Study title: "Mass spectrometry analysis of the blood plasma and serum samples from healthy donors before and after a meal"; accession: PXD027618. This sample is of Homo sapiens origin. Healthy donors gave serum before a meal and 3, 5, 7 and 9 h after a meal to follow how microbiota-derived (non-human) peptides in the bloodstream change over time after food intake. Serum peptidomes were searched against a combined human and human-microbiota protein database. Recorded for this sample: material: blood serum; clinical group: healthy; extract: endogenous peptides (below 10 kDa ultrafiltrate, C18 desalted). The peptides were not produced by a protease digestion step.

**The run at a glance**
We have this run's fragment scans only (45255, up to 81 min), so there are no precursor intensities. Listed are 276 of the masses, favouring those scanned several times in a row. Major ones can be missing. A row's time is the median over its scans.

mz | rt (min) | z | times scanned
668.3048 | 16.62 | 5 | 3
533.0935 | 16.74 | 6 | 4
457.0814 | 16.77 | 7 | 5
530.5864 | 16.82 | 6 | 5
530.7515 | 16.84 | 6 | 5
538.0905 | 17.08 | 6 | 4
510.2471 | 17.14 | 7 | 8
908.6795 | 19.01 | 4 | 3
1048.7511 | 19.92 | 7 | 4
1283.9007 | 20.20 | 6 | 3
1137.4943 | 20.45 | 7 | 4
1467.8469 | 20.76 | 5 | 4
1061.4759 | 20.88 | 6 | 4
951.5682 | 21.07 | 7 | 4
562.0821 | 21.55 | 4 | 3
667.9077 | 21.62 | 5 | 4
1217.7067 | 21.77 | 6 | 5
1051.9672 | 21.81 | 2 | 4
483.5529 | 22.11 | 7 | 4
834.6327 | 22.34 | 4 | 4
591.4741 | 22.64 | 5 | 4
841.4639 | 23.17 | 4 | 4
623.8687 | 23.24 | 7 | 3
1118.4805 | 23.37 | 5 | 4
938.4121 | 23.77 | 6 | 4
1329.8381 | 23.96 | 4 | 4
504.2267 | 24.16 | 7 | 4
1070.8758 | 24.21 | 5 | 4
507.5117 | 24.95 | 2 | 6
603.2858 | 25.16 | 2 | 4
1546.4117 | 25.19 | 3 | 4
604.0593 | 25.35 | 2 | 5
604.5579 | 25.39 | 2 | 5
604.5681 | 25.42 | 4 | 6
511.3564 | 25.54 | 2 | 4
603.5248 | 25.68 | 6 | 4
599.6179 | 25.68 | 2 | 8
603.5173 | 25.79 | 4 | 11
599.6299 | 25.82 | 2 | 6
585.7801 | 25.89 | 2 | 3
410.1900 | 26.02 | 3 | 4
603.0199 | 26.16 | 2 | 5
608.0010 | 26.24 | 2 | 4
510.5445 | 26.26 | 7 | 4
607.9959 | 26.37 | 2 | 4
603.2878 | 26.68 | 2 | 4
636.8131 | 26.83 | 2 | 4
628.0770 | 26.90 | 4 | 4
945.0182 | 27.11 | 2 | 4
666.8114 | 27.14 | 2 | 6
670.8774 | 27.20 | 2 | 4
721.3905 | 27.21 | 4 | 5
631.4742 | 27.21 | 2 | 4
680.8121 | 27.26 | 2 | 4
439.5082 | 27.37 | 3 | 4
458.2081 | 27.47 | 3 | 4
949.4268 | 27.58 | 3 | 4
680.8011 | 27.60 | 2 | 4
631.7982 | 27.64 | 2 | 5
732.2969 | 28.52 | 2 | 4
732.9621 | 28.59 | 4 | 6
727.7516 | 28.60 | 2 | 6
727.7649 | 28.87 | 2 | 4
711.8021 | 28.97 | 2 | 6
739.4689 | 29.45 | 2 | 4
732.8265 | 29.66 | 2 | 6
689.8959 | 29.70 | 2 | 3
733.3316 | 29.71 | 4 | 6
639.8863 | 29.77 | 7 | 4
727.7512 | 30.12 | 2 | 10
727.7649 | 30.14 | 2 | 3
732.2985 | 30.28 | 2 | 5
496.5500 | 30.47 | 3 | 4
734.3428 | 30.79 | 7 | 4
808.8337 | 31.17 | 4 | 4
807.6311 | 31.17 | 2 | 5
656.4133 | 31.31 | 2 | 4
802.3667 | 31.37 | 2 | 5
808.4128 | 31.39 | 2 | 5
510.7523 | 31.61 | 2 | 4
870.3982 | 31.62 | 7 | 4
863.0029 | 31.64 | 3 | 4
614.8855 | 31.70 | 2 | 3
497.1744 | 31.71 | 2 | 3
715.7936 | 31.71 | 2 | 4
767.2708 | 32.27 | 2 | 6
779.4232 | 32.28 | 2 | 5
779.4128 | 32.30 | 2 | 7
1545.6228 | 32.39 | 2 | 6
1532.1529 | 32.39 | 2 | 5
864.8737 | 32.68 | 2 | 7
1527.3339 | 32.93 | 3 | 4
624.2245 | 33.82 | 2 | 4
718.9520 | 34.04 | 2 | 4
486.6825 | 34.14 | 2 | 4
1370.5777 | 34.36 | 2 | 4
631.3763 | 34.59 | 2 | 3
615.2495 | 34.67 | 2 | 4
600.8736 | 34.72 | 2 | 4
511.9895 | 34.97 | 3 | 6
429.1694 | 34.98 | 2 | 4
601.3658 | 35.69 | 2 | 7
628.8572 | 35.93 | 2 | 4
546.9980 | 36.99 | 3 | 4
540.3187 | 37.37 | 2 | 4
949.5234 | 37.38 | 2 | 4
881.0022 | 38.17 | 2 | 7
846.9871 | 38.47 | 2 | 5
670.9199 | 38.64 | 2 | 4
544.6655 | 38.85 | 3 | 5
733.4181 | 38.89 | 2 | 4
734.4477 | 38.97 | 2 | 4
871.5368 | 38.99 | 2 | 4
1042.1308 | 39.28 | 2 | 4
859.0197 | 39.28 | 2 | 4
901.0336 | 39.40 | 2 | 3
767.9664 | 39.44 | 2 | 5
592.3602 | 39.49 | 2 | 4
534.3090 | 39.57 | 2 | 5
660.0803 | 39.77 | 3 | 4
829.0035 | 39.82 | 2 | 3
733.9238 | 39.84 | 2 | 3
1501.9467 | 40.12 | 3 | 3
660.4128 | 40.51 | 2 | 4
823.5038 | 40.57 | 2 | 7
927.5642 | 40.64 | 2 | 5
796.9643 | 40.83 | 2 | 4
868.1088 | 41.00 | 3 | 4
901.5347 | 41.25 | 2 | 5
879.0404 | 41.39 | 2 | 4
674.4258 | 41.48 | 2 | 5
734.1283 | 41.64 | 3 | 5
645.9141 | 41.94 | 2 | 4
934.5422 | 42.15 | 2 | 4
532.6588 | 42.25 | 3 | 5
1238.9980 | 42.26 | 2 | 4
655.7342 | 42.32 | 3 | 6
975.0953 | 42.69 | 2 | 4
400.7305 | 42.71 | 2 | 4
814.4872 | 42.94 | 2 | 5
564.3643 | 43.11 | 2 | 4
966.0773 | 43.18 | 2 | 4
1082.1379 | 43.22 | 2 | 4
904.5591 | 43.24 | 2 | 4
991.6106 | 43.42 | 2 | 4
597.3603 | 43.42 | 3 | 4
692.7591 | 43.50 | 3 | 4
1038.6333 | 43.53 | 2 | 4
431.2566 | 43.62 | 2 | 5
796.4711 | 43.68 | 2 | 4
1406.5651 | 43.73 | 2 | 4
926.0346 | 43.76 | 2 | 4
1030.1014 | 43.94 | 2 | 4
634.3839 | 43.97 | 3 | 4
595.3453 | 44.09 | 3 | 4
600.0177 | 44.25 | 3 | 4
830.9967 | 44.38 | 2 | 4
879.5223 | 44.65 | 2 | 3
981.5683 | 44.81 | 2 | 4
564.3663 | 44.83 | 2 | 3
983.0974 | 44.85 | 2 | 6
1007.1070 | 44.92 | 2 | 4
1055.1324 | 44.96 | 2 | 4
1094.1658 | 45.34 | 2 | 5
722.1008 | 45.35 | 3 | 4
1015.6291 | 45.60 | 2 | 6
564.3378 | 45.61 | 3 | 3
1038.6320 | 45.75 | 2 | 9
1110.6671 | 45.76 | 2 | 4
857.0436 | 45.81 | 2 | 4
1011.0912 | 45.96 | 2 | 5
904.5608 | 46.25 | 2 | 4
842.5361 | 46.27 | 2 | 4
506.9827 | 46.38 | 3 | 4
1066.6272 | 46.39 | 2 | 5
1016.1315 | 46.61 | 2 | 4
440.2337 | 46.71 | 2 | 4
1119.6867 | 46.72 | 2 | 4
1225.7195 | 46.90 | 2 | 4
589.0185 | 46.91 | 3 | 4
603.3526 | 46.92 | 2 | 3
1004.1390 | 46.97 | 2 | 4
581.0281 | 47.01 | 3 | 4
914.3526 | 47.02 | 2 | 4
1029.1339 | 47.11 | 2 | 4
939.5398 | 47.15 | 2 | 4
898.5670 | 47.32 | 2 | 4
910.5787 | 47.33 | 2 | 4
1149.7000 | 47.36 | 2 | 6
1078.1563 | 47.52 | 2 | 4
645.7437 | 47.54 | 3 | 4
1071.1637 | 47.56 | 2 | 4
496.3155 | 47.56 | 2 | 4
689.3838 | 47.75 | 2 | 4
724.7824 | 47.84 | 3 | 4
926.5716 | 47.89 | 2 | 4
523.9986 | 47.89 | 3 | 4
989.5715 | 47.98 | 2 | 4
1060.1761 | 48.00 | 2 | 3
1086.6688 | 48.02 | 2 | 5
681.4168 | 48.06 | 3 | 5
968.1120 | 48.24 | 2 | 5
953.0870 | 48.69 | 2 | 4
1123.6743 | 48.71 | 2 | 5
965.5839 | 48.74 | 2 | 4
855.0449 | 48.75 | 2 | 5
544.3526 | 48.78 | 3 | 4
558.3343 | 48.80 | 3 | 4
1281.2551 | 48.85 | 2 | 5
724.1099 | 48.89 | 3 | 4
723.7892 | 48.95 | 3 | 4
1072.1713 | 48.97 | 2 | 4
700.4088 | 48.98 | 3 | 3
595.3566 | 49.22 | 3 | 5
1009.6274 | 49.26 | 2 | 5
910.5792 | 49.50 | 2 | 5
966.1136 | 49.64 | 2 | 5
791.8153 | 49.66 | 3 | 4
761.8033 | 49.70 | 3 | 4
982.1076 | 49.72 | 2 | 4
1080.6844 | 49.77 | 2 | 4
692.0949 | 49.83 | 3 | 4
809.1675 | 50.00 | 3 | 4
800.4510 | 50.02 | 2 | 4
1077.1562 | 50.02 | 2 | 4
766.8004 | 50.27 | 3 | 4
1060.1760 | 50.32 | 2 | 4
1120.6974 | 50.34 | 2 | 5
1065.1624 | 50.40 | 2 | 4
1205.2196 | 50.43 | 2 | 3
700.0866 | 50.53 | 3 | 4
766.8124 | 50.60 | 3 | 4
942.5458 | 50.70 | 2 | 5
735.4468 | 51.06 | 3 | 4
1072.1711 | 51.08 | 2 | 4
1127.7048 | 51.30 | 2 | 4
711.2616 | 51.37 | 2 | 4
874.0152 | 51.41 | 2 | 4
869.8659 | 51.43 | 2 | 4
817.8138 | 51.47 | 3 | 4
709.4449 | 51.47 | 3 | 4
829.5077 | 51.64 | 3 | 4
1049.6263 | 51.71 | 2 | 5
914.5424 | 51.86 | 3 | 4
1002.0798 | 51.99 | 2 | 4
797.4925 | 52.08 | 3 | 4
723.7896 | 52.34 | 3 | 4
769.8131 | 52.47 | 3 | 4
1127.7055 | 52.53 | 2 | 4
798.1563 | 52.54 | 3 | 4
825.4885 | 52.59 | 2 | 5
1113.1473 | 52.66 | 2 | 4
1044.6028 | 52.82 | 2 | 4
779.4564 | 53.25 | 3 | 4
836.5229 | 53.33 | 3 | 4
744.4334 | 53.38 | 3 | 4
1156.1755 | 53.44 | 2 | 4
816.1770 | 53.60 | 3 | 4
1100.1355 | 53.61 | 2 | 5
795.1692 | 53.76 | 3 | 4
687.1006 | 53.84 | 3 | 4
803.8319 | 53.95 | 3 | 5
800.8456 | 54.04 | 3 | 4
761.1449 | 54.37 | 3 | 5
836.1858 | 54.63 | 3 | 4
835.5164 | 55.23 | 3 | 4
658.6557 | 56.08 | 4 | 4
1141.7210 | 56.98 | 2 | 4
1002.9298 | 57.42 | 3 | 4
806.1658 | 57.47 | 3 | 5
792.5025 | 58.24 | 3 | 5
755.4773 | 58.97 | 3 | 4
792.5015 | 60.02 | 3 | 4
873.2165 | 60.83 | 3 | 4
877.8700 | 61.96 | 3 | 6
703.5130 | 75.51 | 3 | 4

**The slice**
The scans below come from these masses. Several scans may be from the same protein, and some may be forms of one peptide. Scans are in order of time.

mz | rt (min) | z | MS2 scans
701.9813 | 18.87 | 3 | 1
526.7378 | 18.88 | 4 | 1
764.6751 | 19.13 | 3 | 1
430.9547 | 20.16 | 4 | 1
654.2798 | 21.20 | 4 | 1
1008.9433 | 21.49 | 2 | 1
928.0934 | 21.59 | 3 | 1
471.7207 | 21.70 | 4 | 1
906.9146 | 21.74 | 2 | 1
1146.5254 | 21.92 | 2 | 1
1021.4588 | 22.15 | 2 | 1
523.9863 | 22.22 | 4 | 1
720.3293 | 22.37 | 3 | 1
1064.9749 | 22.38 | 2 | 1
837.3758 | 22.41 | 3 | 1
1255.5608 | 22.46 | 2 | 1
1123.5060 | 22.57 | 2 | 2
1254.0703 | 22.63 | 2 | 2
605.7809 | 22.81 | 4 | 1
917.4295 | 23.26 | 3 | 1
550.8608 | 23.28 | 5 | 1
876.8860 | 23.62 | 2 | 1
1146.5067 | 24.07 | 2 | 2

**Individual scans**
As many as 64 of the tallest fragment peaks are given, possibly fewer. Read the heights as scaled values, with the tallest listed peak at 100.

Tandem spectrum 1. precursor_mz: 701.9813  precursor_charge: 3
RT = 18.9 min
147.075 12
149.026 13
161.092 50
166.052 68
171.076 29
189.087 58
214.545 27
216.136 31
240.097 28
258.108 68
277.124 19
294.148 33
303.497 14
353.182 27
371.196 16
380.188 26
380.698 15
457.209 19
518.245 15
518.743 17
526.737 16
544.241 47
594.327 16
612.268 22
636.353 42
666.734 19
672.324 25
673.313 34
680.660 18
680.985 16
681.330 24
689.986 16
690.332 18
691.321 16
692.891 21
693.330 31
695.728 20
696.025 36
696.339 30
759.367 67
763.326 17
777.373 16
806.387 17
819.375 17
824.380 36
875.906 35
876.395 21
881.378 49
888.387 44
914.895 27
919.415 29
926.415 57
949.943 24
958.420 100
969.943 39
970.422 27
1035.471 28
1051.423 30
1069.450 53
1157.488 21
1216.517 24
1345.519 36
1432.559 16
Fragment assignments: {"166.052": "y1 +M(+15.99)", "294.148": "y2 +K", "457.209": "y3 +Y", "544.241": "y4 +S", "672.324": "y5 +K", "759.367": "y6 +S", "380.188": "y6++", "888.387": "y7 +E", "1035.471": "y8 +F", "518.245": "y8++", "612.268": "y10++ +ST", "914.895": "y15++", "958.420": "y16++ +S", "189.087": "b2 +ST", "881.378": "b8", "1069.450": "b10 +ST", "1216.517": "b11 +F", "1345.519": "b12 +E", "1432.559": "b13 +S", "824.380": "b15++ +KS", "969.943": "b17++ +YK", "277.124": "y2-NH3", "926.415": "y16-CH4SO++", "171.076": "b2-H2O", "258.108": "b3-H2O", "691.321": "b6-H2O", "1051.423": "b10-H2O", "161.092": "a2", "216.136": "internal-SK", "518.743": "y8++ isotope"}
Possible peptides: {"STSYNRGDSTFESKSYKM(+15.99)": "confident"}
Source protein: Fibrinogen alpha chain (FGA, P02671)

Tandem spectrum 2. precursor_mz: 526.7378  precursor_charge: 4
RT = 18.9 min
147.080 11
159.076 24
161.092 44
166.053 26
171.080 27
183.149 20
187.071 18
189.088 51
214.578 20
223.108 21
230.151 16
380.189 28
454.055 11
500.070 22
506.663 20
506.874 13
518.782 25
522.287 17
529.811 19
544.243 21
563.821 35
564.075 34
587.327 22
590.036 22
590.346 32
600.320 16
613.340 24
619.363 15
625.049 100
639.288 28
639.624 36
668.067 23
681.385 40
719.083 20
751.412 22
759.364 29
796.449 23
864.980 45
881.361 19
The same neutral mass as scan 1, in a different charge state and at about the same time. The peaks in common include that scan's b2, y1, y4, y6 and y6++.
Fragment assignments: {"166.053": "y1 +M(+15.99)", "544.243": "y4 +SYK", "759.364": "y6 +SK", "380.189": "y6++", "639.288": "y16+++", "189.088": "b2 +ST", "230.151": "y2-CH4SO", "161.092": "a2", "639.624": "y16+++ isotope"}
Possible peptides: {"STSYNRGDSTFESKSYKM(+15.99)": "probable"}
Source protein: Fibrinogen alpha chain (FGA, P02671)

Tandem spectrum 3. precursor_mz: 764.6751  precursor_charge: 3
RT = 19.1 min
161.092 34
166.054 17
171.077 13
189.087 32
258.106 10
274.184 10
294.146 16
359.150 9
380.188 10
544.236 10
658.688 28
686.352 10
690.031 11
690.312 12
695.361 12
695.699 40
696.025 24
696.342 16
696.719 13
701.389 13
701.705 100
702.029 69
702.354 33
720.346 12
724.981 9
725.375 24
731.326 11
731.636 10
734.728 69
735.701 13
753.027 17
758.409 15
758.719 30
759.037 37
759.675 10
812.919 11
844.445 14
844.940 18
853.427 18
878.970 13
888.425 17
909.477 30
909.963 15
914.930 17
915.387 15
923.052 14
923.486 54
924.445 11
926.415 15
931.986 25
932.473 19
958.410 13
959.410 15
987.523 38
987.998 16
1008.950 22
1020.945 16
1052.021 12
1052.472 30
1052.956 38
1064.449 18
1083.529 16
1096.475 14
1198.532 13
Against scan 2, the neutral mass is about 188.08 Da heavier. The peaks in common include that scan's y1, y4 and y6++.
Fragment assignments: {"166.054": "y1 +M(+15.99)", "294.146": "y2 +K", "544.236": "y4 +SY", "380.188": "y6++ +SK", "888.425": "y7 +E", "914.930": "y15++", "958.410": "y16++ +S", "1008.950": "y17++ +T", "1052.472": "y18++ +S", "189.087": "b2 +TS", "695.361": "y6-CH4SO", "926.415": "y16-CH4SO++", "171.077": "b2-H2O", "258.106": "b3-H2O", "359.150": "b4-H2O", "161.092": "a2", "1052.956": "y18++ isotope"}
Possible peptides: {"TSSTSYNRGDSTFESKSYKM(+15.99)": "probable"}
Source protein: Fibrinogen alpha chain (FGA, P02671)

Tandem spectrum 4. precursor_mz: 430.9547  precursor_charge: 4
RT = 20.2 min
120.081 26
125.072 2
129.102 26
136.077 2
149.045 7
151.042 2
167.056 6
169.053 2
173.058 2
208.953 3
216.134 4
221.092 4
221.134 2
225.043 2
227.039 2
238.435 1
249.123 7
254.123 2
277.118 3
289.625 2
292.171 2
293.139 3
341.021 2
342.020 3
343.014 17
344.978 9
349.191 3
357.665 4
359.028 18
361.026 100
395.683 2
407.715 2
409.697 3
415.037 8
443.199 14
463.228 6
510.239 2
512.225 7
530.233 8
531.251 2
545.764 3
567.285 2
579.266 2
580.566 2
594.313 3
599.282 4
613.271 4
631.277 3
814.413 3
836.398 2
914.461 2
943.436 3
Fragment assignments: {"221.092": "y2 +MA", "349.191": "y3 +K", "599.282": "y5 +SY", "814.413": "y7 +SK", "407.715": "y7++", "943.436": "y8 +E", "545.764": "y9++ +F", "136.077": "b2++ +NR", "443.199": "b4 +GD", "530.233": "b5 +S", "631.277": "b6 +T", "463.228": "y8-H2O++", "254.123": "b2-NH3", "512.225": "b5-H2O", "613.271": "b6-H2O", "510.239": "internal-SYKM", "120.081": "immonium F"}
Possible peptides: {"NRGDSTFESKSYKMA": "confident"}
Source protein: Fibrinogen alpha chain (FGA, P02671)

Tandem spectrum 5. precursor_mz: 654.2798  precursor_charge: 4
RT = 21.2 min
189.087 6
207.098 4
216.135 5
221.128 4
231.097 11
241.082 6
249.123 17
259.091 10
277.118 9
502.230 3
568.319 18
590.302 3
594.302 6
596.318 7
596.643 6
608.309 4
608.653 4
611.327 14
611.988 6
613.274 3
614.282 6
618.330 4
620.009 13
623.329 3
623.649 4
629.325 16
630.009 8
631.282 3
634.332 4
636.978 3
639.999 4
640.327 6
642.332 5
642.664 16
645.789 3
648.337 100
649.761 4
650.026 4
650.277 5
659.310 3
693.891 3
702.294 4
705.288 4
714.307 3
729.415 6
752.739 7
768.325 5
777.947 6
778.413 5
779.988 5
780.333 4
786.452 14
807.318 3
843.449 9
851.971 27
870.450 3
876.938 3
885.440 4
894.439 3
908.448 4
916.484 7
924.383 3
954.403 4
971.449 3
Fragment assignments: {"207.098": "y2 +ST", "502.230": "y5 +GTH", "631.282": "y6 +E", "768.325": "y7 +H", "954.403": "y9 +AD", "649.761": "y13++", "714.307": "y14++ +E", "807.318": "y16++ +AD", "779.988": "y22+++", "277.118": "b2 +FE", "870.450": "b7", "189.087": "y2-H2O", "613.274": "y6-H2O", "705.288": "y14-H2O++", "650.277": "b11-NH3++", "249.123": "a2", "650.026": "precursor-NH3++++", "780.333": "y22+++ isotope"}
Possible peptides: {"FESKSYKMADEAGSEADHEGTHST": "probable"}
Source protein: Fibrinogen alpha chain (FGA, P02671)

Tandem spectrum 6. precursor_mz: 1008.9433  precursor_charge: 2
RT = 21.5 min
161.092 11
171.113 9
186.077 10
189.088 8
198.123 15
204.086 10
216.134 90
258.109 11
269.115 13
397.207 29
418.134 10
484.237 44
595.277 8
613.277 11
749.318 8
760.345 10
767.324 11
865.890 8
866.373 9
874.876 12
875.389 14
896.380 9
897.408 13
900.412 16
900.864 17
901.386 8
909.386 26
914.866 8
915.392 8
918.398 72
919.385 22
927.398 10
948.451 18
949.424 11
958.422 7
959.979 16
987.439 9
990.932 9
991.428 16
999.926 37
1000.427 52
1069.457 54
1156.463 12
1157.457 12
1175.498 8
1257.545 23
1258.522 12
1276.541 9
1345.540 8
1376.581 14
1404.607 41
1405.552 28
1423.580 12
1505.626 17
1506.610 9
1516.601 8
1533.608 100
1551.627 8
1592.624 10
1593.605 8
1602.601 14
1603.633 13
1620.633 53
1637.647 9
Fragment assignments: {"269.115": "y2 +SY", "397.207": "y3 +K", "484.237": "y4 +S", "613.277": "y5 +E", "760.345": "y6 +F", "948.451": "y8 +ST", "1276.541": "y11 +RGD", "958.422": "y17++", "189.088": "b2 +TS", "897.408": "b8", "1069.457": "b10 +GD", "1156.463": "b11 +S", "1257.545": "b12 +T", "1404.607": "b13 +F", "1533.608": "b14 +E", "767.324": "b14++", "1620.633": "b15 +S", "874.876": "b16++ +K", "918.398": "b17++ +S", "595.277": "y5-H2O", "1258.522": "y11-H2O", "949.424": "y17-H2O++", "258.109": "b3-H2O", "1516.601": "b14-NH3", "1603.633": "b15-NH3", "865.890": "b16-H2O++", "866.373": "b16-NH3++", "909.386": "b17-H2O++", "161.092": "a2", "999.926": "precursor-H2O++", "1000.427": "precursor-NH3++", "198.123": "internal-SK-H2O", "216.134": "internal-SK", "875.389": "b16++ isotope", "1157.457": "b11 isotope"}
Possible peptides: {"TSSTSYNRGDSTFESKSY": "confident"}
Source protein: Fibrinogen alpha chain (FGA, P02671)

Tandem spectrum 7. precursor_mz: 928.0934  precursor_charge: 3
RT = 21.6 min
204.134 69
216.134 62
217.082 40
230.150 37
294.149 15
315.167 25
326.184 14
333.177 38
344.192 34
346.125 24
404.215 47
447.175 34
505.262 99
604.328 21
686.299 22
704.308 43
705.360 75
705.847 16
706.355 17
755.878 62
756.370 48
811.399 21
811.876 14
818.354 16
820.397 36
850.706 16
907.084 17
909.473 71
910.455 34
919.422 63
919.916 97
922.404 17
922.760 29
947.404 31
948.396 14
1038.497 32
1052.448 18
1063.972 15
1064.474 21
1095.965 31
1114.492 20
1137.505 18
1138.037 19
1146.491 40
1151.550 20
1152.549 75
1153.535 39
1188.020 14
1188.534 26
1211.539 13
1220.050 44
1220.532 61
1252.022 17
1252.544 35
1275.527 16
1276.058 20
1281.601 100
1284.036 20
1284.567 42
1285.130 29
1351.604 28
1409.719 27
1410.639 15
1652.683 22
Fragment assignments: {"294.149": "y2 +KM(+15.99)", "1052.448": "y18++", "1095.965": "y19++ +S", "1146.491": "y20++ +T", "1220.050": "y21++ +F", "1284.036": "y22++ +Q", "216.134": "b2 +SK", "344.192": "b3 +Q", "230.150": "y2-CH4SO", "1063.972": "y19-CH4SO++", "1114.492": "y20-CH4SO++", "1137.505": "y20-H2O++", "1138.037": "y20-NH3++", "1188.020": "y21-CH4SO++", "1211.539": "y21-NH3++", "1275.527": "y22-NH3++", "326.184": "b3-H2O", "922.404": "precursor-NH3+++", "1064.474": "y19-CH4SO++ isotope", "1188.534": "y21-CH4SO++ isotope", "1220.532": "y21++ isotope"}
Possible peptides: {"SKQFTSSTSYNRGDSTFESKSYKM(+15.99)": "probable"}
Source protein: Fibrinogen alpha chain (FGA, P02671)
Probable co-eluting peptide: SEETKENEGFTVTAEGK (2+), giving y2 204.134, b2 217.082, y3 333.177, b3 346.125, y4 404.215, b4 447.175, y5 505.262, y6 604.328, b6 704.308, b7 818.354, y10 1038.497, y11 1152.549, y12 1281.601, b12 1351.604

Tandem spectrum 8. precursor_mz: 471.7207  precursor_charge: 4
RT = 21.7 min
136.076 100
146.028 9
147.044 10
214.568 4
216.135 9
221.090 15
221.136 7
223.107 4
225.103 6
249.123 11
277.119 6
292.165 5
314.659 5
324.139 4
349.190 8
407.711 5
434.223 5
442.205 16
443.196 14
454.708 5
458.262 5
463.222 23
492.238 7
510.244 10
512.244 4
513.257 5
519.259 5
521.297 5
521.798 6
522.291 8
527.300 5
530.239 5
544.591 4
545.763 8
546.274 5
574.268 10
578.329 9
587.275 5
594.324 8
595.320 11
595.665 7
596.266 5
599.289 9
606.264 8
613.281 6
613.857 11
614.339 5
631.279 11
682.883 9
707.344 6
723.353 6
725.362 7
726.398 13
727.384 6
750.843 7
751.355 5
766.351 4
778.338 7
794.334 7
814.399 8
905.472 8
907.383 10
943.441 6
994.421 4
Relative to scan 4, the neutral mass is about 163.06 Da heavier. Shared peaks include that scan's y2, y3, y5, y7, y7++, y8 and y9++. Shifted by that mass: scan 4's b4 to 606.264 (b5 here), b6 to 794.334 (b7 here).
Fragment assignments: {"221.090": "y2 +MA", "349.190": "y3 +K", "512.244": "y4 +Y", "599.289": "y5 +S", "727.384": "y6 +K", "814.399": "y7 +S", "407.711": "y7++", "943.441": "y8 +E", "545.763": "y9++ +F", "596.266": "y10++ +T", "574.268": "y15+++", "434.223": "b3 +YNR", "606.264": "b5 +GD", "794.334": "b7 +ST", "463.222": "y8-H2O++", "587.275": "y10-H2O++", "631.279": "y11-NH3++", "766.351": "a7", "216.135": "internal-SK", "249.123": "internal-TF", "277.119": "internal-FE", "292.165": "internal-YK", "443.196": "internal-NRGD", "492.238": "internal-FESK", "510.244": "internal-SYKM", "136.076": "immonium Y", "546.274": "y9++ isotope"}
Possible peptides: {"YNRGDSTFESKSYKMA": "confident"}
Source protein: Fibrinogen alpha chain (FGA, P02671)

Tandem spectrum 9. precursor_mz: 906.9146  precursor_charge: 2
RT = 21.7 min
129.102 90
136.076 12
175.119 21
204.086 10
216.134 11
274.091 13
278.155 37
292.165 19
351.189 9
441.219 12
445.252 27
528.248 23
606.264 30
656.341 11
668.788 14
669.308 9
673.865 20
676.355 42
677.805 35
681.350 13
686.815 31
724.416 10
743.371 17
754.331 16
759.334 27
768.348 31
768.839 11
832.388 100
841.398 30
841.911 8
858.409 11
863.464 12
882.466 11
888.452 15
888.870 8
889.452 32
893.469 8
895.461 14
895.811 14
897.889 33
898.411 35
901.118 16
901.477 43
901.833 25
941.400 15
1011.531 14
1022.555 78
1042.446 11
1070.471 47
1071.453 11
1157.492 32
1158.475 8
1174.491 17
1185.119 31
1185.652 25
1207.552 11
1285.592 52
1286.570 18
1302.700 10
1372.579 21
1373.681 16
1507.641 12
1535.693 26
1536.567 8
Relative to scan 8, this peptide measures about 71.04 Da lighter. Recurring here: that scan's b5. Moved by the same mass: that scan's y3 to 278.155 (y2 here), y5 to 528.248 (y4 here), y6 to 656.341 (y5 here), y7 to 743.371 (y6 here).
Fragment assignments: {"278.155": "y2 +KM", "441.219": "y3 +Y", "528.248": "y4 +S", "656.341": "y5 +K", "743.371": "y6 +S", "1207.552": "y10", "606.264": "b5", "941.400": "b8 +STF", "1070.471": "b9 +E", "1157.492": "b10 +S", "1285.592": "b11 +K", "1372.579": "b12 +S", "686.815": "b12++", "1535.693": "b13 +Y", "768.348": "b13++", "832.388": "b14++ +K", "677.805": "b12-H2O++", "759.334": "b13-H2O++", "897.889": "precursor-H2O++", "898.411": "precursor-NH3++", "216.134": "internal-SK", "292.165": "internal-YK", "136.076": "immonium Y", "768.839": "b13++ isotope"}
Possible peptides: {"YNRGDSTFESKSYKM": "confident"}
Source protein: Fibrinogen alpha chain (FGA, P02671)

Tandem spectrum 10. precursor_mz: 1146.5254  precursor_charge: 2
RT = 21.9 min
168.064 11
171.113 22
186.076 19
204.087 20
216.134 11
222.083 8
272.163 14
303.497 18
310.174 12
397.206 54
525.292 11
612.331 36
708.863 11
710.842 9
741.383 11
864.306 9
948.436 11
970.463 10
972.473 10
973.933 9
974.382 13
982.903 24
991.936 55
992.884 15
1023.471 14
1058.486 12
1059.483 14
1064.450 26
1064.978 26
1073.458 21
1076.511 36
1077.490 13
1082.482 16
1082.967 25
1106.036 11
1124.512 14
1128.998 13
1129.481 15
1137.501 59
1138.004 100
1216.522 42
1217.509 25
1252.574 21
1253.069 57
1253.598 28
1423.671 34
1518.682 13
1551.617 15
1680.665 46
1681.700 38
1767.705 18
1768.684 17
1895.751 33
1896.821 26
Fragment assignments: {"310.174": "y2 +YK", "397.206": "y3 +S", "525.292": "y4 +K", "612.331": "y5 +S", "741.383": "y6 +E", "1076.511": "y9 +STF", "1518.682": "y13", "1681.700": "y14 +Y", "1216.522": "b11", "1551.617": "b14 +STF", "1680.665": "b15 +E", "1767.705": "b16 +S", "1895.751": "b17 +K", "948.436": "b17++", "991.936": "b18++ +S", "1073.458": "b19++ +Y", "972.473": "y8-NH3", "1058.486": "y9-H2O", "1059.483": "y9-NH3", "970.463": "y17-NH3++", "982.903": "b18-H2O++", "1064.450": "b19-H2O++", "1064.978": "b19-NH3++", "1137.501": "precursor-H2O++", "1138.004": "precursor-NH3++", "216.134": "internal-SK", "1217.509": "b11 isotope", "1768.684": "b16 isotope"}
Possible peptides: {"FTSSTSYNRGDSTFESKSYK": "probable"}
Source protein: Fibrinogen alpha chain (FGA, P02671)

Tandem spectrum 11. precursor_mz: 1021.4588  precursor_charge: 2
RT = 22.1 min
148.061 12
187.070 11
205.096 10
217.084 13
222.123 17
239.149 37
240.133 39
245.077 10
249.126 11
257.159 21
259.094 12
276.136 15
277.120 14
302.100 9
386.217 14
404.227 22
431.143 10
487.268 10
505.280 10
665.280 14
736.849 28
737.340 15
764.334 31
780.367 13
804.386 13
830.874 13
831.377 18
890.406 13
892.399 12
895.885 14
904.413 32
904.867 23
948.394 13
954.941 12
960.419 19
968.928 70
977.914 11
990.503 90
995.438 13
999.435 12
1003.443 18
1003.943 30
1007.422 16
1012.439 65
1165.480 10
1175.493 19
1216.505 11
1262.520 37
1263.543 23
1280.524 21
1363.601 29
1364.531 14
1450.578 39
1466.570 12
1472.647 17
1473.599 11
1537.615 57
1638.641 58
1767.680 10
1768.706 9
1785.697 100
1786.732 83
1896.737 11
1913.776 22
Fragment assignments: {"1012.439": "y9", "1175.493": "y10 +Y", "1262.520": "y11 +S", "1363.601": "y12 +T", "1450.578": "y13 +S", "1537.615": "y14 +S", "1638.641": "y15 +T", "1785.697": "y16 +F", "1913.776": "y17 +Q", "257.159": "b2 +KQ", "404.227": "b3 +F", "505.280": "b4 +T", "780.367": "b7 +SST", "1472.647": "b13", "736.849": "b13++", "830.874": "b15++ +ST", "904.413": "b16++ +F", "968.928": "b17++ +E", "217.084": "y2-H2O", "995.438": "y9-NH3", "1767.680": "y16-H2O", "1768.706": "y16-NH3", "1896.737": "y17-NH3", "948.394": "y17-H2O++", "239.149": "b2-H2O", "240.133": "b2-NH3", "386.217": "b3-H2O", "487.268": "b4-H2O", "895.885": "b16-NH3++", "960.419": "b17-NH3++", "249.126": "internal-FT", "276.136": "internal-QF", "277.120": "internal-FE", "737.340": "b13++ isotope", "831.377": "b15++ isotope", "1263.543": "y11 isotope"}
Possible peptides: {"KQFTSSTSYNRGDSTFES": "confident"}
Source protein: Fibrinogen alpha chain (FGA, P02671)
Probable co-eluting peptide: KDYEEVGADSADGEDEGEE (2+), giving y1 148.061, b5 665.280, b6 764.334, b8 892.399, b9 1007.422, b11 1165.480, b12 1280.524, b14 1466.570

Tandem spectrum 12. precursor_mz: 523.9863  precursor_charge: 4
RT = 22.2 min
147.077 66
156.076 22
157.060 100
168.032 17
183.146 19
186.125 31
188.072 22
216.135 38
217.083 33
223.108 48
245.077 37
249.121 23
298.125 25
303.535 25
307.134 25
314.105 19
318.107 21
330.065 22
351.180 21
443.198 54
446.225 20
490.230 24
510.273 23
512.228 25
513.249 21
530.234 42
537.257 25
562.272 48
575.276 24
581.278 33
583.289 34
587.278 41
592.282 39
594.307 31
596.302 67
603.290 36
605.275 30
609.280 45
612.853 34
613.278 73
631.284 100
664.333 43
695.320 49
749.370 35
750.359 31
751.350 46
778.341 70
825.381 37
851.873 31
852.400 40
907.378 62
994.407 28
Relative to scan 4, this peptide measures about 372.13 Da heavier. Recurring here: scan 4's b4, b5 and b6.
Fragment assignments: {"147.077": "y2 +AG", "443.198": "b4", "530.234": "b5 +S", "631.284": "b6 +T", "778.341": "b7 +F", "907.378": "b8 +E", "994.407": "b9 +S", "605.275": "b11++ +KS", "851.873": "b15++", "156.076": "b3-NH3++", "512.228": "b5-H2O", "613.278": "b6-H2O", "307.134": "b6-H2O++", "603.290": "a6", "750.359": "a7", "318.107": "internal-MAD"}
Possible peptides: {"NRGDSTFESKSYKMADEAG": "confident"}
Source protein: Fibrinogen alpha chain (FGA, P02671)

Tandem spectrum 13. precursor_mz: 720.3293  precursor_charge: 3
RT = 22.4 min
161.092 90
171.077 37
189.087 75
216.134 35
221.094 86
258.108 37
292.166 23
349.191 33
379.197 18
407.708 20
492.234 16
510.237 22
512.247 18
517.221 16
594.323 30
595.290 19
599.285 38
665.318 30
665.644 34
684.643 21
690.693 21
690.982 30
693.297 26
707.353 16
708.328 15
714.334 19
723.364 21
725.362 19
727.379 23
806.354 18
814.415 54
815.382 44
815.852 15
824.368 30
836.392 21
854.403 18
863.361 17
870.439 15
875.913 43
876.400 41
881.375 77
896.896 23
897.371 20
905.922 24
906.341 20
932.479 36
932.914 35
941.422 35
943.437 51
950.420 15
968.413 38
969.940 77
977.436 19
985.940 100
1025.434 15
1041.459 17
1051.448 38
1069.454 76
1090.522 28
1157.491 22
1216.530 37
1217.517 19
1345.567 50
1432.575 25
Relative to scan 8, the neutral mass is about 275.11 Da heavier. Shared peaks include that scan's y2, y3, y4, y5, y6, y7, y7++ and y8. Shifted by that mass: that scan's b5 to 881.375 (b8 here), b7 to 1069.454 (b10 here).
Fragment assignments: {"221.094": "y2 +MA", "349.191": "y3 +K", "512.247": "y4 +Y", "599.285": "y5 +S", "727.379": "y6 +K", "814.415": "y7 +S", "407.708": "y7++", "943.437": "y8 +E", "1090.522": "y9 +F", "985.940": "y17++", "189.087": "b2 +ST", "881.375": "b8", "968.413": "b9 +S", "1069.454": "b10 +T", "1216.530": "b11 +F", "1345.567": "b12 +E", "1432.575": "b13 +S", "824.368": "b15++ +KS", "969.940": "b17++ +YK", "977.436": "y17-NH3++", "171.077": "b2-H2O", "258.108": "b3-H2O", "863.361": "b8-H2O", "1051.448": "b10-H2O", "815.852": "b15-NH3++", "896.896": "b16-H2O++", "897.371": "b16-NH3++", "161.092": "a2", "1041.459": "a10", "714.334": "precursor-H2O+++", "216.134": "internal-SK", "292.166": "internal-YK", "379.197": "internal-KSY", "510.237": "internal-SYKM", "1217.517": "b11 isotope"}
Possible peptides: {"STSYNRGDSTFESKSYKMA": "confident"}
Source protein: Fibrinogen alpha chain (FGA, P02671)

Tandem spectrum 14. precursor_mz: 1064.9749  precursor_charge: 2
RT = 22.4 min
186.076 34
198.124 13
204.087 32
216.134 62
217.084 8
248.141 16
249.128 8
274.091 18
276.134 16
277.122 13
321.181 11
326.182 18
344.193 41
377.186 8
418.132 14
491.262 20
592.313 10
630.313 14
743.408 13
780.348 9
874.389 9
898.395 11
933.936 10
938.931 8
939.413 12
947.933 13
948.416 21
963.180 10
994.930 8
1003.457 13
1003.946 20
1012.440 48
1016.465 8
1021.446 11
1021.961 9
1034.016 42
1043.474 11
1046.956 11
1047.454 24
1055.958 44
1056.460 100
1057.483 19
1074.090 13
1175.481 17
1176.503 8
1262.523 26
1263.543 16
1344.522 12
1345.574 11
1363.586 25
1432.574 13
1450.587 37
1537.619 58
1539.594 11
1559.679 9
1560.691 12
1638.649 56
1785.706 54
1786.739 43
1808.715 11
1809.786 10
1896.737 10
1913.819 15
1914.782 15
Relative to scan 11, the neutral mass is about 87.03 Da heavier. Recurring here: that scan's y9, y10, y11, y12, y13, y14, y15 and y16. Shifted by that mass, divided by the ion's charge: scan 11's b2 to 344.193 (b3 here), b3 to 491.262 (b4 here), b4 to 592.313 (b5 here), b13 to 1559.679 (b14 here), b13++ to 780.348 (b14++ here).
Fragment assignments: {"898.395": "y8", "1012.440": "y9 +N", "1175.481": "y10 +Y", "1262.523": "y11 +S", "1363.586": "y12 +T", "1450.587": "y13 +S", "1537.619": "y14 +S", "1638.649": "y15 +T", "1785.706": "y16 +F", "1913.819": "y17 +Q", "1021.446": "y18++ +K", "216.134": "b2 +SK", "344.193": "b3 +Q", "491.262": "b4 +F", "592.313": "b5 +T", "1559.679": "b14", "780.348": "b14++", "874.389": "b16++ +ST", "947.933": "b17++ +F", "217.084": "y2-H2O", "1345.574": "y12-H2O", "1432.574": "y13-H2O", "1896.737": "y17-NH3", "948.416": "y17-H2O++", "198.124": "b2-H2O", "326.182": "b3-H2O", "938.931": "b17-H2O++", "939.413": "b17-NH3++", "1003.457": "b18-H2O++", "1003.946": "b18-NH3++", "1055.958": "precursor-H2O++", "1056.460": "precursor-NH3++", "248.141": "internal-QF-CO", "276.134": "internal-QF", "377.186": "internal-QFT", "1021.961": "y18++ isotope", "1176.503": "y10 isotope", "1263.543": "y11 isotope", "1560.691": "b14 isotope"}
Possible peptides: {"SKQFTSSTSYNRGDSTFES": "confident"}
Source protein: Fibrinogen alpha chain (FGA, P02671)

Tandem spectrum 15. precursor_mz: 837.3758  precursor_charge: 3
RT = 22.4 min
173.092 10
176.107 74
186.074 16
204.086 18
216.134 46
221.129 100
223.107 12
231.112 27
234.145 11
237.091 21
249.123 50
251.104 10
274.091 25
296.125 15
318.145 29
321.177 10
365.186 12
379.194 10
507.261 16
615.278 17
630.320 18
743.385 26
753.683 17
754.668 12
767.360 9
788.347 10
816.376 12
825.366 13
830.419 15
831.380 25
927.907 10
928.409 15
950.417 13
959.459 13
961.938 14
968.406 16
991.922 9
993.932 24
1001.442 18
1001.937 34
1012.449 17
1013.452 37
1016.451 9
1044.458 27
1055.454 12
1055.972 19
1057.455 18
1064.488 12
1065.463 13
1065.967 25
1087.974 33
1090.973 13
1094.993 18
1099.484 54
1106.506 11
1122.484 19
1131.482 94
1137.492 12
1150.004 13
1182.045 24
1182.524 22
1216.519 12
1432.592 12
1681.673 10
Compared with scan 10, this peptide measures about 218.07 Da heavier. The peaks in common include scan 10's b11 and b18++. Moved by the same mass: that scan's y3 to 615.278 (y5 here), y5 to 830.419 (y7 here), y6 to 959.459 (y8 here).
Fragment assignments: {"237.091": "y2 +M(+15.99)A", "365.186": "y3 +K", "615.278": "y5 +SY", "743.385": "y6 +K", "830.419": "y7 +S", "959.459": "y8 +E", "1106.506": "y9 +F", "950.417": "y16++", "993.932": "y17++ +S", "1087.974": "y19++ +ST", "1131.482": "y20++ +S", "754.668": "y20+++", "1182.045": "y21++ +T", "788.347": "y21+++", "249.123": "b2 +FT", "1044.458": "b9", "1216.519": "b11 +GD", "991.922": "b18++", "1137.492": "b20++ +YK", "173.092": "y2-CH4SO", "961.938": "y17-CH4SO++", "1055.972": "y19-CH4SO++", "1099.484": "y20-CH4SO++", "1122.484": "y20-H2O++", "231.112": "b2-H2O", "318.145": "b3-H2O", "767.360": "b14-H2O++", "1064.488": "b19-H2O++", "221.129": "a2", "831.380": "precursor-H2O+++", "216.134": "internal-SK", "223.107": "internal-SY-CO", "251.104": "internal-SY", "379.194": "internal-KSY"}
Possible peptides: {"FTSSTSYNRGDSTFESKSYKM(+15.99)A": "confident"}
Source protein: Fibrinogen alpha chain (FGA, P02671)

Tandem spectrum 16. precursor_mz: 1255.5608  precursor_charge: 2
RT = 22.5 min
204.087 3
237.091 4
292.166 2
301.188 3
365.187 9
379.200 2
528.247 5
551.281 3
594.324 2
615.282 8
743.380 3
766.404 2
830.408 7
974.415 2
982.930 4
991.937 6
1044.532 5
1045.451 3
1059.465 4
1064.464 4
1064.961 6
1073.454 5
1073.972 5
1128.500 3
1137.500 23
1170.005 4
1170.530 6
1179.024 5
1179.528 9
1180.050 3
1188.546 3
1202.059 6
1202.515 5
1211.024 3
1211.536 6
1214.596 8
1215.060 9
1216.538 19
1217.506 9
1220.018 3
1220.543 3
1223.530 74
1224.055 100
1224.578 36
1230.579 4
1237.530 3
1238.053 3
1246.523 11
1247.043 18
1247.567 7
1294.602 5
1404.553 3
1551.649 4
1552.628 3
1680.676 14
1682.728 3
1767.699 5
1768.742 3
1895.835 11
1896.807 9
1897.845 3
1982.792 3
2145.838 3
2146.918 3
Same neutral mass as scan 15, at another charge and at about the same time. The peaks in common include scan 15's b11, b18++, b20++, y2, y3, y5, y6 and y7.
Fragment assignments: {"237.091": "y2 +M(+15.99)A", "365.187": "y3 +K", "528.247": "y4 +Y", "615.282": "y5 +S", "743.380": "y6 +K", "830.408": "y7 +S", "1294.602": "y11", "1216.538": "b11", "1404.553": "b13 +ST", "1551.649": "b14 +F", "1680.676": "b15 +E", "1767.699": "b16 +S", "1895.835": "b17 +K", "991.937": "b18++ +S", "1073.454": "b19++ +Y", "1137.500": "b20++ +K", "1211.024": "b21++ +M(+15.99)", "301.188": "y3-CH4SO", "551.281": "y5-CH4SO", "766.404": "y7-CH4SO", "982.930": "b18-H2O++", "1064.464": "b19-H2O++", "1064.961": "b19-NH3++", "1128.500": "b20-H2O++", "1202.059": "b21-H2O++", "1202.515": "b21-NH3++", "1246.523": "precursor-H2O++", "1247.043": "precursor-NH3++", "379.200": "internal-KSY", "1073.972": "b19++ isotope", "1211.536": "b21++ isotope", "1552.628": "b14 isotope"}
Possible peptides: {"FTSSTSYNRGDSTFESKSYKM(+15.99)A": "probable"}
Source protein: Fibrinogen alpha chain (FGA, P02671)

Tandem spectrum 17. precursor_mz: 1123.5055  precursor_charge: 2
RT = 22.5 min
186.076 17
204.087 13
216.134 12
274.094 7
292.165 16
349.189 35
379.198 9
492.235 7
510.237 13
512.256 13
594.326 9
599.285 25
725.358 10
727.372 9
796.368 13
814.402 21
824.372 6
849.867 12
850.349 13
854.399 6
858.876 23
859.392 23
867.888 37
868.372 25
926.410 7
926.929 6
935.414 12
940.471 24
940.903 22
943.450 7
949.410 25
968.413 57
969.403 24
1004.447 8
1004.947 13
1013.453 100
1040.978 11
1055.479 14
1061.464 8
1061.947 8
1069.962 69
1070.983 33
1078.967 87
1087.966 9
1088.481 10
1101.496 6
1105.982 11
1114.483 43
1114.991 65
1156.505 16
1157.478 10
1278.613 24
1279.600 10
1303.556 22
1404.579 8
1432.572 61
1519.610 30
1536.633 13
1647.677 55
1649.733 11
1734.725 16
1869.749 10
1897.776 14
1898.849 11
Relative to scan 13, this peptide measures about 87.03 Da heavier. Recurring here: that scan's y3, y4, y5, y6, y7 and y8. Moved by the same mass: scan 13's b8 to 968.413 (b9 here), b10 to 1156.505 (b11 here), b11 to 1303.556 (b12 here), b12 to 1432.572 (b13 here), b13 to 1519.610 (b14 here).
Fragment assignments: {"349.189": "y3 +KMA", "512.256": "y4 +Y", "599.285": "y5 +S", "727.372": "y6 +K", "814.402": "y7 +S", "943.450": "y8 +E", "1278.613": "y11 +STF", "796.368": "b7", "968.413": "b9 +GD", "1055.479": "b10 +S", "1156.505": "b11 +T", "1303.556": "b12 +F", "1432.572": "b13 +E", "1519.610": "b14 +S", "1647.677": "b15 +K", "824.372": "b15++", "1734.725": "b16 +S", "867.888": "b16++", "1897.776": "b17 +Y", "949.410": "b17++", "1013.453": "b18++ +K", "1078.967": "b19++ +M", "926.410": "y8-NH3", "1070.983": "y19-H2O++", "858.876": "b16-H2O++", "859.392": "b16-NH3++", "940.903": "b17-NH3++", "1004.447": "b18-H2O++", "1004.947": "b18-NH3++", "1069.962": "b19-H2O++", "1404.579": "a13", "1114.483": "precursor-H2O++", "1114.991": "precursor-NH3++", "216.134": "internal-SK", "292.165": "internal-YK", "379.198": "internal-KSY", "510.237": "internal-SYKM", "969.403": "b9 isotope", "1279.600": "y11 isotope"}
Possible peptides: {"SSTSYNRGDSTFESKSYKMA": "confident"}
Source protein: Fibrinogen alpha chain (FGA, P02671)

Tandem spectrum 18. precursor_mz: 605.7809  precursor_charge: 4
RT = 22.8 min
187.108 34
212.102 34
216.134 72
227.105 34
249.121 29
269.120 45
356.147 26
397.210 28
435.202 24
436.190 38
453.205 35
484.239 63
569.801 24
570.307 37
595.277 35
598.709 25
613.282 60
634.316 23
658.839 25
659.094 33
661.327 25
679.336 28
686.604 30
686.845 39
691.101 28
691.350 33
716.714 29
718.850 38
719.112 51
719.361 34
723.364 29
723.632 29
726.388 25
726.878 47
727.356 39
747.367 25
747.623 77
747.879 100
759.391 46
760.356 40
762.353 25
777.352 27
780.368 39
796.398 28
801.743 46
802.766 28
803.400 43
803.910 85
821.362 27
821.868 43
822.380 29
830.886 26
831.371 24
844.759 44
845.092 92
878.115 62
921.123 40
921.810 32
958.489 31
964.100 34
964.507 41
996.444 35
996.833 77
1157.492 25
Compared with scan 6, this peptide measures about 403.22 Da heavier. The peaks in common include that scan's y2, y3, y4, y5 and y6.
Fragment assignments: {"269.120": "y2 +SY", "397.210": "y3 +K", "484.239": "y4 +S", "613.282": "y5 +E", "760.356": "y6 +F", "777.352": "y13++", "679.336": "b6", "780.368": "b7 +T", "830.886": "b15++", "595.277": "y5-H2O", "661.327": "b6-H2O", "821.868": "b15-H2O++", "822.380": "b15-NH3++"}
Possible peptides: {"KQFTSSTSYNRGDSTFESKSY": "probable"}
Source protein: Fibrinogen alpha chain (FGA, P02671)

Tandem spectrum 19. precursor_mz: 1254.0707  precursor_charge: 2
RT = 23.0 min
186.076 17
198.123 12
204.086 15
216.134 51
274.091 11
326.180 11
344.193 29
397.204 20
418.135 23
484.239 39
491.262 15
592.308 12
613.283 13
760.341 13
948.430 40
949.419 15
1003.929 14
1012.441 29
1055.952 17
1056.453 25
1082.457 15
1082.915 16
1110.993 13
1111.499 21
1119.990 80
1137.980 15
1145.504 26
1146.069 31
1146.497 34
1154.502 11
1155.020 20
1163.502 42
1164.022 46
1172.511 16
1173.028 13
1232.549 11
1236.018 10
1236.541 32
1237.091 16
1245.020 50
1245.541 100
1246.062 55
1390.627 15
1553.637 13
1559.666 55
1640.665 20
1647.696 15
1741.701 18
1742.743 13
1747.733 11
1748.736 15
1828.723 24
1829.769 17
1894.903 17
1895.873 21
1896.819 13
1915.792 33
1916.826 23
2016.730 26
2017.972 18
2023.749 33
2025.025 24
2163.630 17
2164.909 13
Relative to scan 18, the neutral mass is about 87.03 Da heavier. Recurring here: that scan's y3, y4, y5 and y6.
Fragment assignments: {"397.204": "y3 +KSY", "484.239": "y4 +S", "613.283": "y5 +E", "760.341": "y6 +F", "948.430": "y8 +ST", "1390.627": "y12", "1553.637": "y13 +Y", "1640.665": "y14 +S", "1741.701": "y15 +T", "1828.723": "y16 +S", "1915.792": "y17 +S", "1082.457": "y19++ +FT", "1146.497": "y20++ +Q", "216.134": "b2 +SK", "344.193": "b3 +Q", "491.262": "b4 +F", "592.308": "b5 +T", "1559.666": "b14", "1747.733": "b16 +ST", "1894.903": "b17 +F", "1012.441": "b18++ +E", "1055.952": "b19++ +S", "1119.990": "b20++ +K", "1163.502": "b21++ +S", "949.419": "y17-H2O++", "1137.980": "y20-NH3++", "198.123": "b2-H2O", "326.180": "b3-H2O", "1003.929": "b18-NH3++", "1110.993": "b20-H2O++", "1111.499": "b20-NH3++", "1154.502": "b21-H2O++", "1155.020": "b21-NH3++", "1245.020": "precursor-H2O++", "1245.541": "precursor-NH3++", "1056.453": "b19++ isotope", "1164.022": "b21++ isotope", "1246.062": "precursor-NH3++ isotope", "1748.736": "b16 isotope", "1916.826": "y17 isotope"}
Possible peptides: {"SKQFTSSTSYNRGDSTFESKSY": "confident"}
Source protein: Fibrinogen alpha chain (FGA, P02671)

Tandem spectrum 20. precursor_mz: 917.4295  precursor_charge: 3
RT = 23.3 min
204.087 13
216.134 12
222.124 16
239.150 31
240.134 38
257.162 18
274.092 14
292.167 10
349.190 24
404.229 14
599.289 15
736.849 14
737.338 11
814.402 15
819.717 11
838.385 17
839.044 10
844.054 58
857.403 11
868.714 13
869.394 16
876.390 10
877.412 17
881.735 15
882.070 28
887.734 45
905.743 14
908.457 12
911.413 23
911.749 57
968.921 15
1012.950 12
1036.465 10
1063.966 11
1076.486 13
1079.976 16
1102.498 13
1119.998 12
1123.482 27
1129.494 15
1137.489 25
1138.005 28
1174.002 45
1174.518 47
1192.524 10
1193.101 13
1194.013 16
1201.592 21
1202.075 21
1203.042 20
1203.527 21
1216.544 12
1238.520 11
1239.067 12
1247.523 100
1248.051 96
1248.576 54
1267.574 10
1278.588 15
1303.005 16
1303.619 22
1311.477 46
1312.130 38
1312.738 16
Relative to scan 17, this peptide measures about 504.27 Da heavier. The peaks in common include that scan's y3, y5, y7 and y11. Shifted by that mass, divided by the ion's charge: that scan's b15++ to 1076.486 (b19++ here), b16++ to 1119.998 (b20++ here).
Fragment assignments: {"349.190": "y3 +KMA", "599.289": "y5 +SY", "814.402": "y7 +SK", "1278.588": "y11", "1036.465": "y18++", "1079.976": "y19++ +S", "1123.482": "y20++ +S", "1174.002": "y21++ +T", "1247.523": "y22++ +F", "257.162": "b2 +KQ", "404.229": "b3 +F", "736.849": "b13++", "968.921": "b17++", "1076.486": "b19++ +SK", "1119.998": "b20++ +S", "1201.592": "b21++ +Y", "1174.518": "y10-NH3", "1238.520": "y22-H2O++", "1239.067": "y22-NH3++", "239.150": "b2-H2O", "240.134": "b2-NH3", "1192.524": "b21-H2O++", "911.413": "precursor-H2O+++", "911.749": "precursor-NH3+++", "216.134": "internal-SK", "292.167": "internal-YK", "737.338": "b13++ isotope", "1202.075": "b21++ isotope"}
Possible peptides: {"KQFTSSTSYNRGDSTFESKSYKMA": "probable"}
Source protein: Fibrinogen alpha chain (FGA, P02671)

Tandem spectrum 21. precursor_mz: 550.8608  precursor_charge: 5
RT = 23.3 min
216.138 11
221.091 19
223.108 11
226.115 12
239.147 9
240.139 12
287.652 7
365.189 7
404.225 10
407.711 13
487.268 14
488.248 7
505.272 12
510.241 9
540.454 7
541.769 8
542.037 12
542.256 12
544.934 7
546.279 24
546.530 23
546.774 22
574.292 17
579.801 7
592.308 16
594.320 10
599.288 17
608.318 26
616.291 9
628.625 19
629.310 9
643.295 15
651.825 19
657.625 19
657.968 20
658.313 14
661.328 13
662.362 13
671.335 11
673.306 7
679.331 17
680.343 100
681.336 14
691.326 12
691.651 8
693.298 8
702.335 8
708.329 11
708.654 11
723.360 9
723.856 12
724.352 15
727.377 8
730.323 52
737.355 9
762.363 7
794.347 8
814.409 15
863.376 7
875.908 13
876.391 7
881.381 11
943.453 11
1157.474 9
The same neutral mass as scan 20, in a different charge state and at about the same time. The peaks in common include that scan's b3, y5 and y7.
Fragment assignments: {"221.091": "y2 +MA", "599.288": "y5 +SYK", "727.377": "y6 +K", "814.409": "y7 +S", "407.711": "y7++", "943.453": "y8 +E", "574.292": "y15+++", "628.625": "y16+++ +Y", "657.625": "y17+++ +S", "691.326": "y18+++ +T", "404.225": "b3 +KQF", "505.272": "b4 +T", "592.308": "b5 +S", "679.331": "b6 +S", "239.147": "b2-H2O", "240.139": "b2-NH3", "487.268": "b4-H2O", "488.248": "b4-NH3", "287.652": "b5-H2O++", "661.328": "b6-H2O", "762.363": "b7-H2O", "510.241": "internal-SYKM", "657.968": "y17+++ isotope", "658.313": "y17+++ 2nd isotope", "691.651": "y18+++ isotope"}
Possible peptides: {"KQFTSSTSYNRGDSTFESKSYKMA": "confident"}
Source protein: Fibrinogen alpha chain (FGA, P02671)

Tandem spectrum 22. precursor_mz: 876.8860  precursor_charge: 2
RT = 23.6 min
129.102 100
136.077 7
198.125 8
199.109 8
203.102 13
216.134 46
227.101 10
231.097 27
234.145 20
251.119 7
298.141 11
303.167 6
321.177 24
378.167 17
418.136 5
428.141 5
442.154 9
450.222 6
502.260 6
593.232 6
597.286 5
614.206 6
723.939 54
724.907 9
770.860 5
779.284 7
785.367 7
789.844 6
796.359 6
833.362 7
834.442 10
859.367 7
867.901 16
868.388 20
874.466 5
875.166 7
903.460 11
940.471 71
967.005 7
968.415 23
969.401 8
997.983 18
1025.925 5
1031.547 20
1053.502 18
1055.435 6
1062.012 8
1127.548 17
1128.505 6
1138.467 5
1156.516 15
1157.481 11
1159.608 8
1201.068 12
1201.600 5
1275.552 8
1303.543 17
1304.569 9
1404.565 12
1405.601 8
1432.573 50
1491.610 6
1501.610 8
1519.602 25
Against scan 17, the neutral mass is about 493.24 Da lighter. Recurring here: scan 17's b7, b9, b11, b12, b13 and b14. Moved by the same mass: that scan's y8 to 450.222 (y4 here), y11 to 785.367 (y7 here).
Fragment assignments: {"234.145": "y2 +KS", "321.177": "y3 +S", "450.222": "y4 +E", "597.286": "y5 +F", "785.367": "y7 +ST", "789.844": "y14++", "833.362": "y15++ +S", "796.359": "b7", "968.415": "b9 +GD", "1055.435": "b10 +S", "1156.516": "b11 +T", "1303.543": "b12 +F", "1432.573": "b13 +E", "1519.602": "b14 +S", "216.134": "y2-H2O", "303.167": "y3-H2O", "1138.467": "b11-H2O", "1501.610": "b14-H2O", "1128.505": "a11", "1275.552": "a12", "867.901": "precursor-H2O++", "868.388": "precursor-NH3++", "136.077": "immonium Y"}
Possible peptides: {"SSTSYNRGDSTFESKS": "confident"}
Source protein: Fibrinogen alpha chain (FGA, P02671)
Probable co-eluting peptide: TEFMQDPDEEHLKKSSQVPRTE (3+), giving b2 231.097, b3 378.167, y4 502.260, y8 903.460, y9 1031.547

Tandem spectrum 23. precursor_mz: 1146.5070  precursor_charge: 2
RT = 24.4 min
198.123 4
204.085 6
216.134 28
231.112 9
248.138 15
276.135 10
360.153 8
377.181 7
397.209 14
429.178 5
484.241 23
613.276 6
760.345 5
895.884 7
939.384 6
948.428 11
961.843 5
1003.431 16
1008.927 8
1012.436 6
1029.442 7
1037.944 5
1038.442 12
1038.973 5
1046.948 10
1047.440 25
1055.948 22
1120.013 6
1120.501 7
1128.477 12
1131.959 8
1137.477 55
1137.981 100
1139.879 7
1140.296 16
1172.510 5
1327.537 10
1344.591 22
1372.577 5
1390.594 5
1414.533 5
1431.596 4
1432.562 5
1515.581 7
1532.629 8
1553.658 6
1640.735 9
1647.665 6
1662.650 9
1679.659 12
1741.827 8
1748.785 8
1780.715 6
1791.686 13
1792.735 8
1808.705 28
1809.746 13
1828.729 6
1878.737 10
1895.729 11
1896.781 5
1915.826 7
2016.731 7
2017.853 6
Relative to scan 18, this peptide measures about 128.10 Da lighter. Recurring here: scan 18's y3, y4, y5 and y6.
Fragment assignments: {"397.209": "y3 +KSY", "484.241": "y4 +S", "613.276": "y5 +E", "760.345": "y6 +F", "948.428": "y8 +ST", "1120.501": "y10 +GD", "1390.594": "y12 +NR", "1553.658": "y13 +Y", "1640.735": "y14 +S", "1741.827": "y15 +T", "1828.729": "y16 +S", "1915.826": "y17 +S", "1008.927": "y18++ +T", "276.135": "b2 +QF", "377.181": "b3 +T", "1172.510": "b10", "1344.591": "b12 +GD", "1431.596": "b13 +S", "1532.629": "b14 +T", "1679.659": "b15 +F", "1808.705": "b16 +E", "1895.729": "b17 +S", "1012.436": "b18++ +K", "1055.948": "b19++ +S", "1372.577": "y12-H2O", "360.153": "b3-NH3", "1327.537": "b12-NH3", "1414.533": "b13-NH3", "1515.581": "b14-NH3", "1662.650": "b15-NH3", "1791.686": "b16-NH3", "895.884": "b16-H2O++", "1878.737": "b17-NH3", "939.384": "b17-H2O++", "1003.431": "b18-H2O++", "1046.948": "b19-H2O++", "1047.440": "b19-NH3++", "248.138": "a2", "1137.477": "precursor-H2O++", "1137.981": "precursor-NH3++", "198.123": "internal-SK-H2O", "216.134": "internal-SK"}
Possible peptides: {"QFTSSTSYNRGDSTFESKSY": "confident"}
Source protein: Fibrinogen alpha chain (FGA, P02671)

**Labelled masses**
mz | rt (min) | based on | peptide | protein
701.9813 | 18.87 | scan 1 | STSYNRGDSTFESKSYKM(+15.99) | FGA
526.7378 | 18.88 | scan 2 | STSYNRGDSTFESKSYKM(+15.99) | FGA
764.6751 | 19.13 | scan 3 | TSSTSYNRGDSTFESKSYKM(+15.99) | FGA
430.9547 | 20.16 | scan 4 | NRGDSTFESKSYKMA | FGA
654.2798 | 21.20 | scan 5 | FESKSYKMADEAGSEADHEGTHST | FGA
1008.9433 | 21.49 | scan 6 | TSSTSYNRGDSTFESKSY | FGA
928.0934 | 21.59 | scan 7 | SKQFTSSTSYNRGDSTFESKSYKM(+15.99) | FGA
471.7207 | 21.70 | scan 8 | YNRGDSTFESKSYKMA | FGA
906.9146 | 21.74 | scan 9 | YNRGDSTFESKSYKM | FGA
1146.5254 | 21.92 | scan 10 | FTSSTSYNRGDSTFESKSYK | FGA
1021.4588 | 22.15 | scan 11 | KQFTSSTSYNRGDSTFES | FGA
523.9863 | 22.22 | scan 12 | NRGDSTFESKSYKMADEAG | FGA
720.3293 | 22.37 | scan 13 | STSYNRGDSTFESKSYKMA | FGA
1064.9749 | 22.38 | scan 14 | SKQFTSSTSYNRGDSTFES | FGA
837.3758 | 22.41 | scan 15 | FTSSTSYNRGDSTFESKSYKM(+15.99)A | FGA
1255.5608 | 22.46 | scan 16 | FTSSTSYNRGDSTFESKSYKM(+15.99)A | FGA
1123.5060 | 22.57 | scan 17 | SSTSYNRGDSTFESKSYKMA | FGA
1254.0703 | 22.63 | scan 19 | SKQFTSSTSYNRGDSTFESKSY | FGA
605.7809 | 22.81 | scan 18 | KQFTSSTSYNRGDSTFESKSY | FGA
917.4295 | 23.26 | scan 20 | KQFTSSTSYNRGDSTFESKSYKMA | FGA
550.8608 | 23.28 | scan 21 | KQFTSSTSYNRGDSTFESKSYKMA | FGA
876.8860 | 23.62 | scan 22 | SSTSYNRGDSTFESKS | FGA
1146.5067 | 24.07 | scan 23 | QFTSSTSYNRGDSTFESKSY | FGA

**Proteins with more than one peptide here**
- Scans 1, 2, 3, 4, 5, 6, 7, 8, 9, 10, 11, 12, 13, 14, 15, 16, 17, 18, 19, 20, 21, 22 and 23: 20 peptides of Fibrinogen alpha chain (FGA, P02671). These scans cover residues 580-619 of its 866 residues.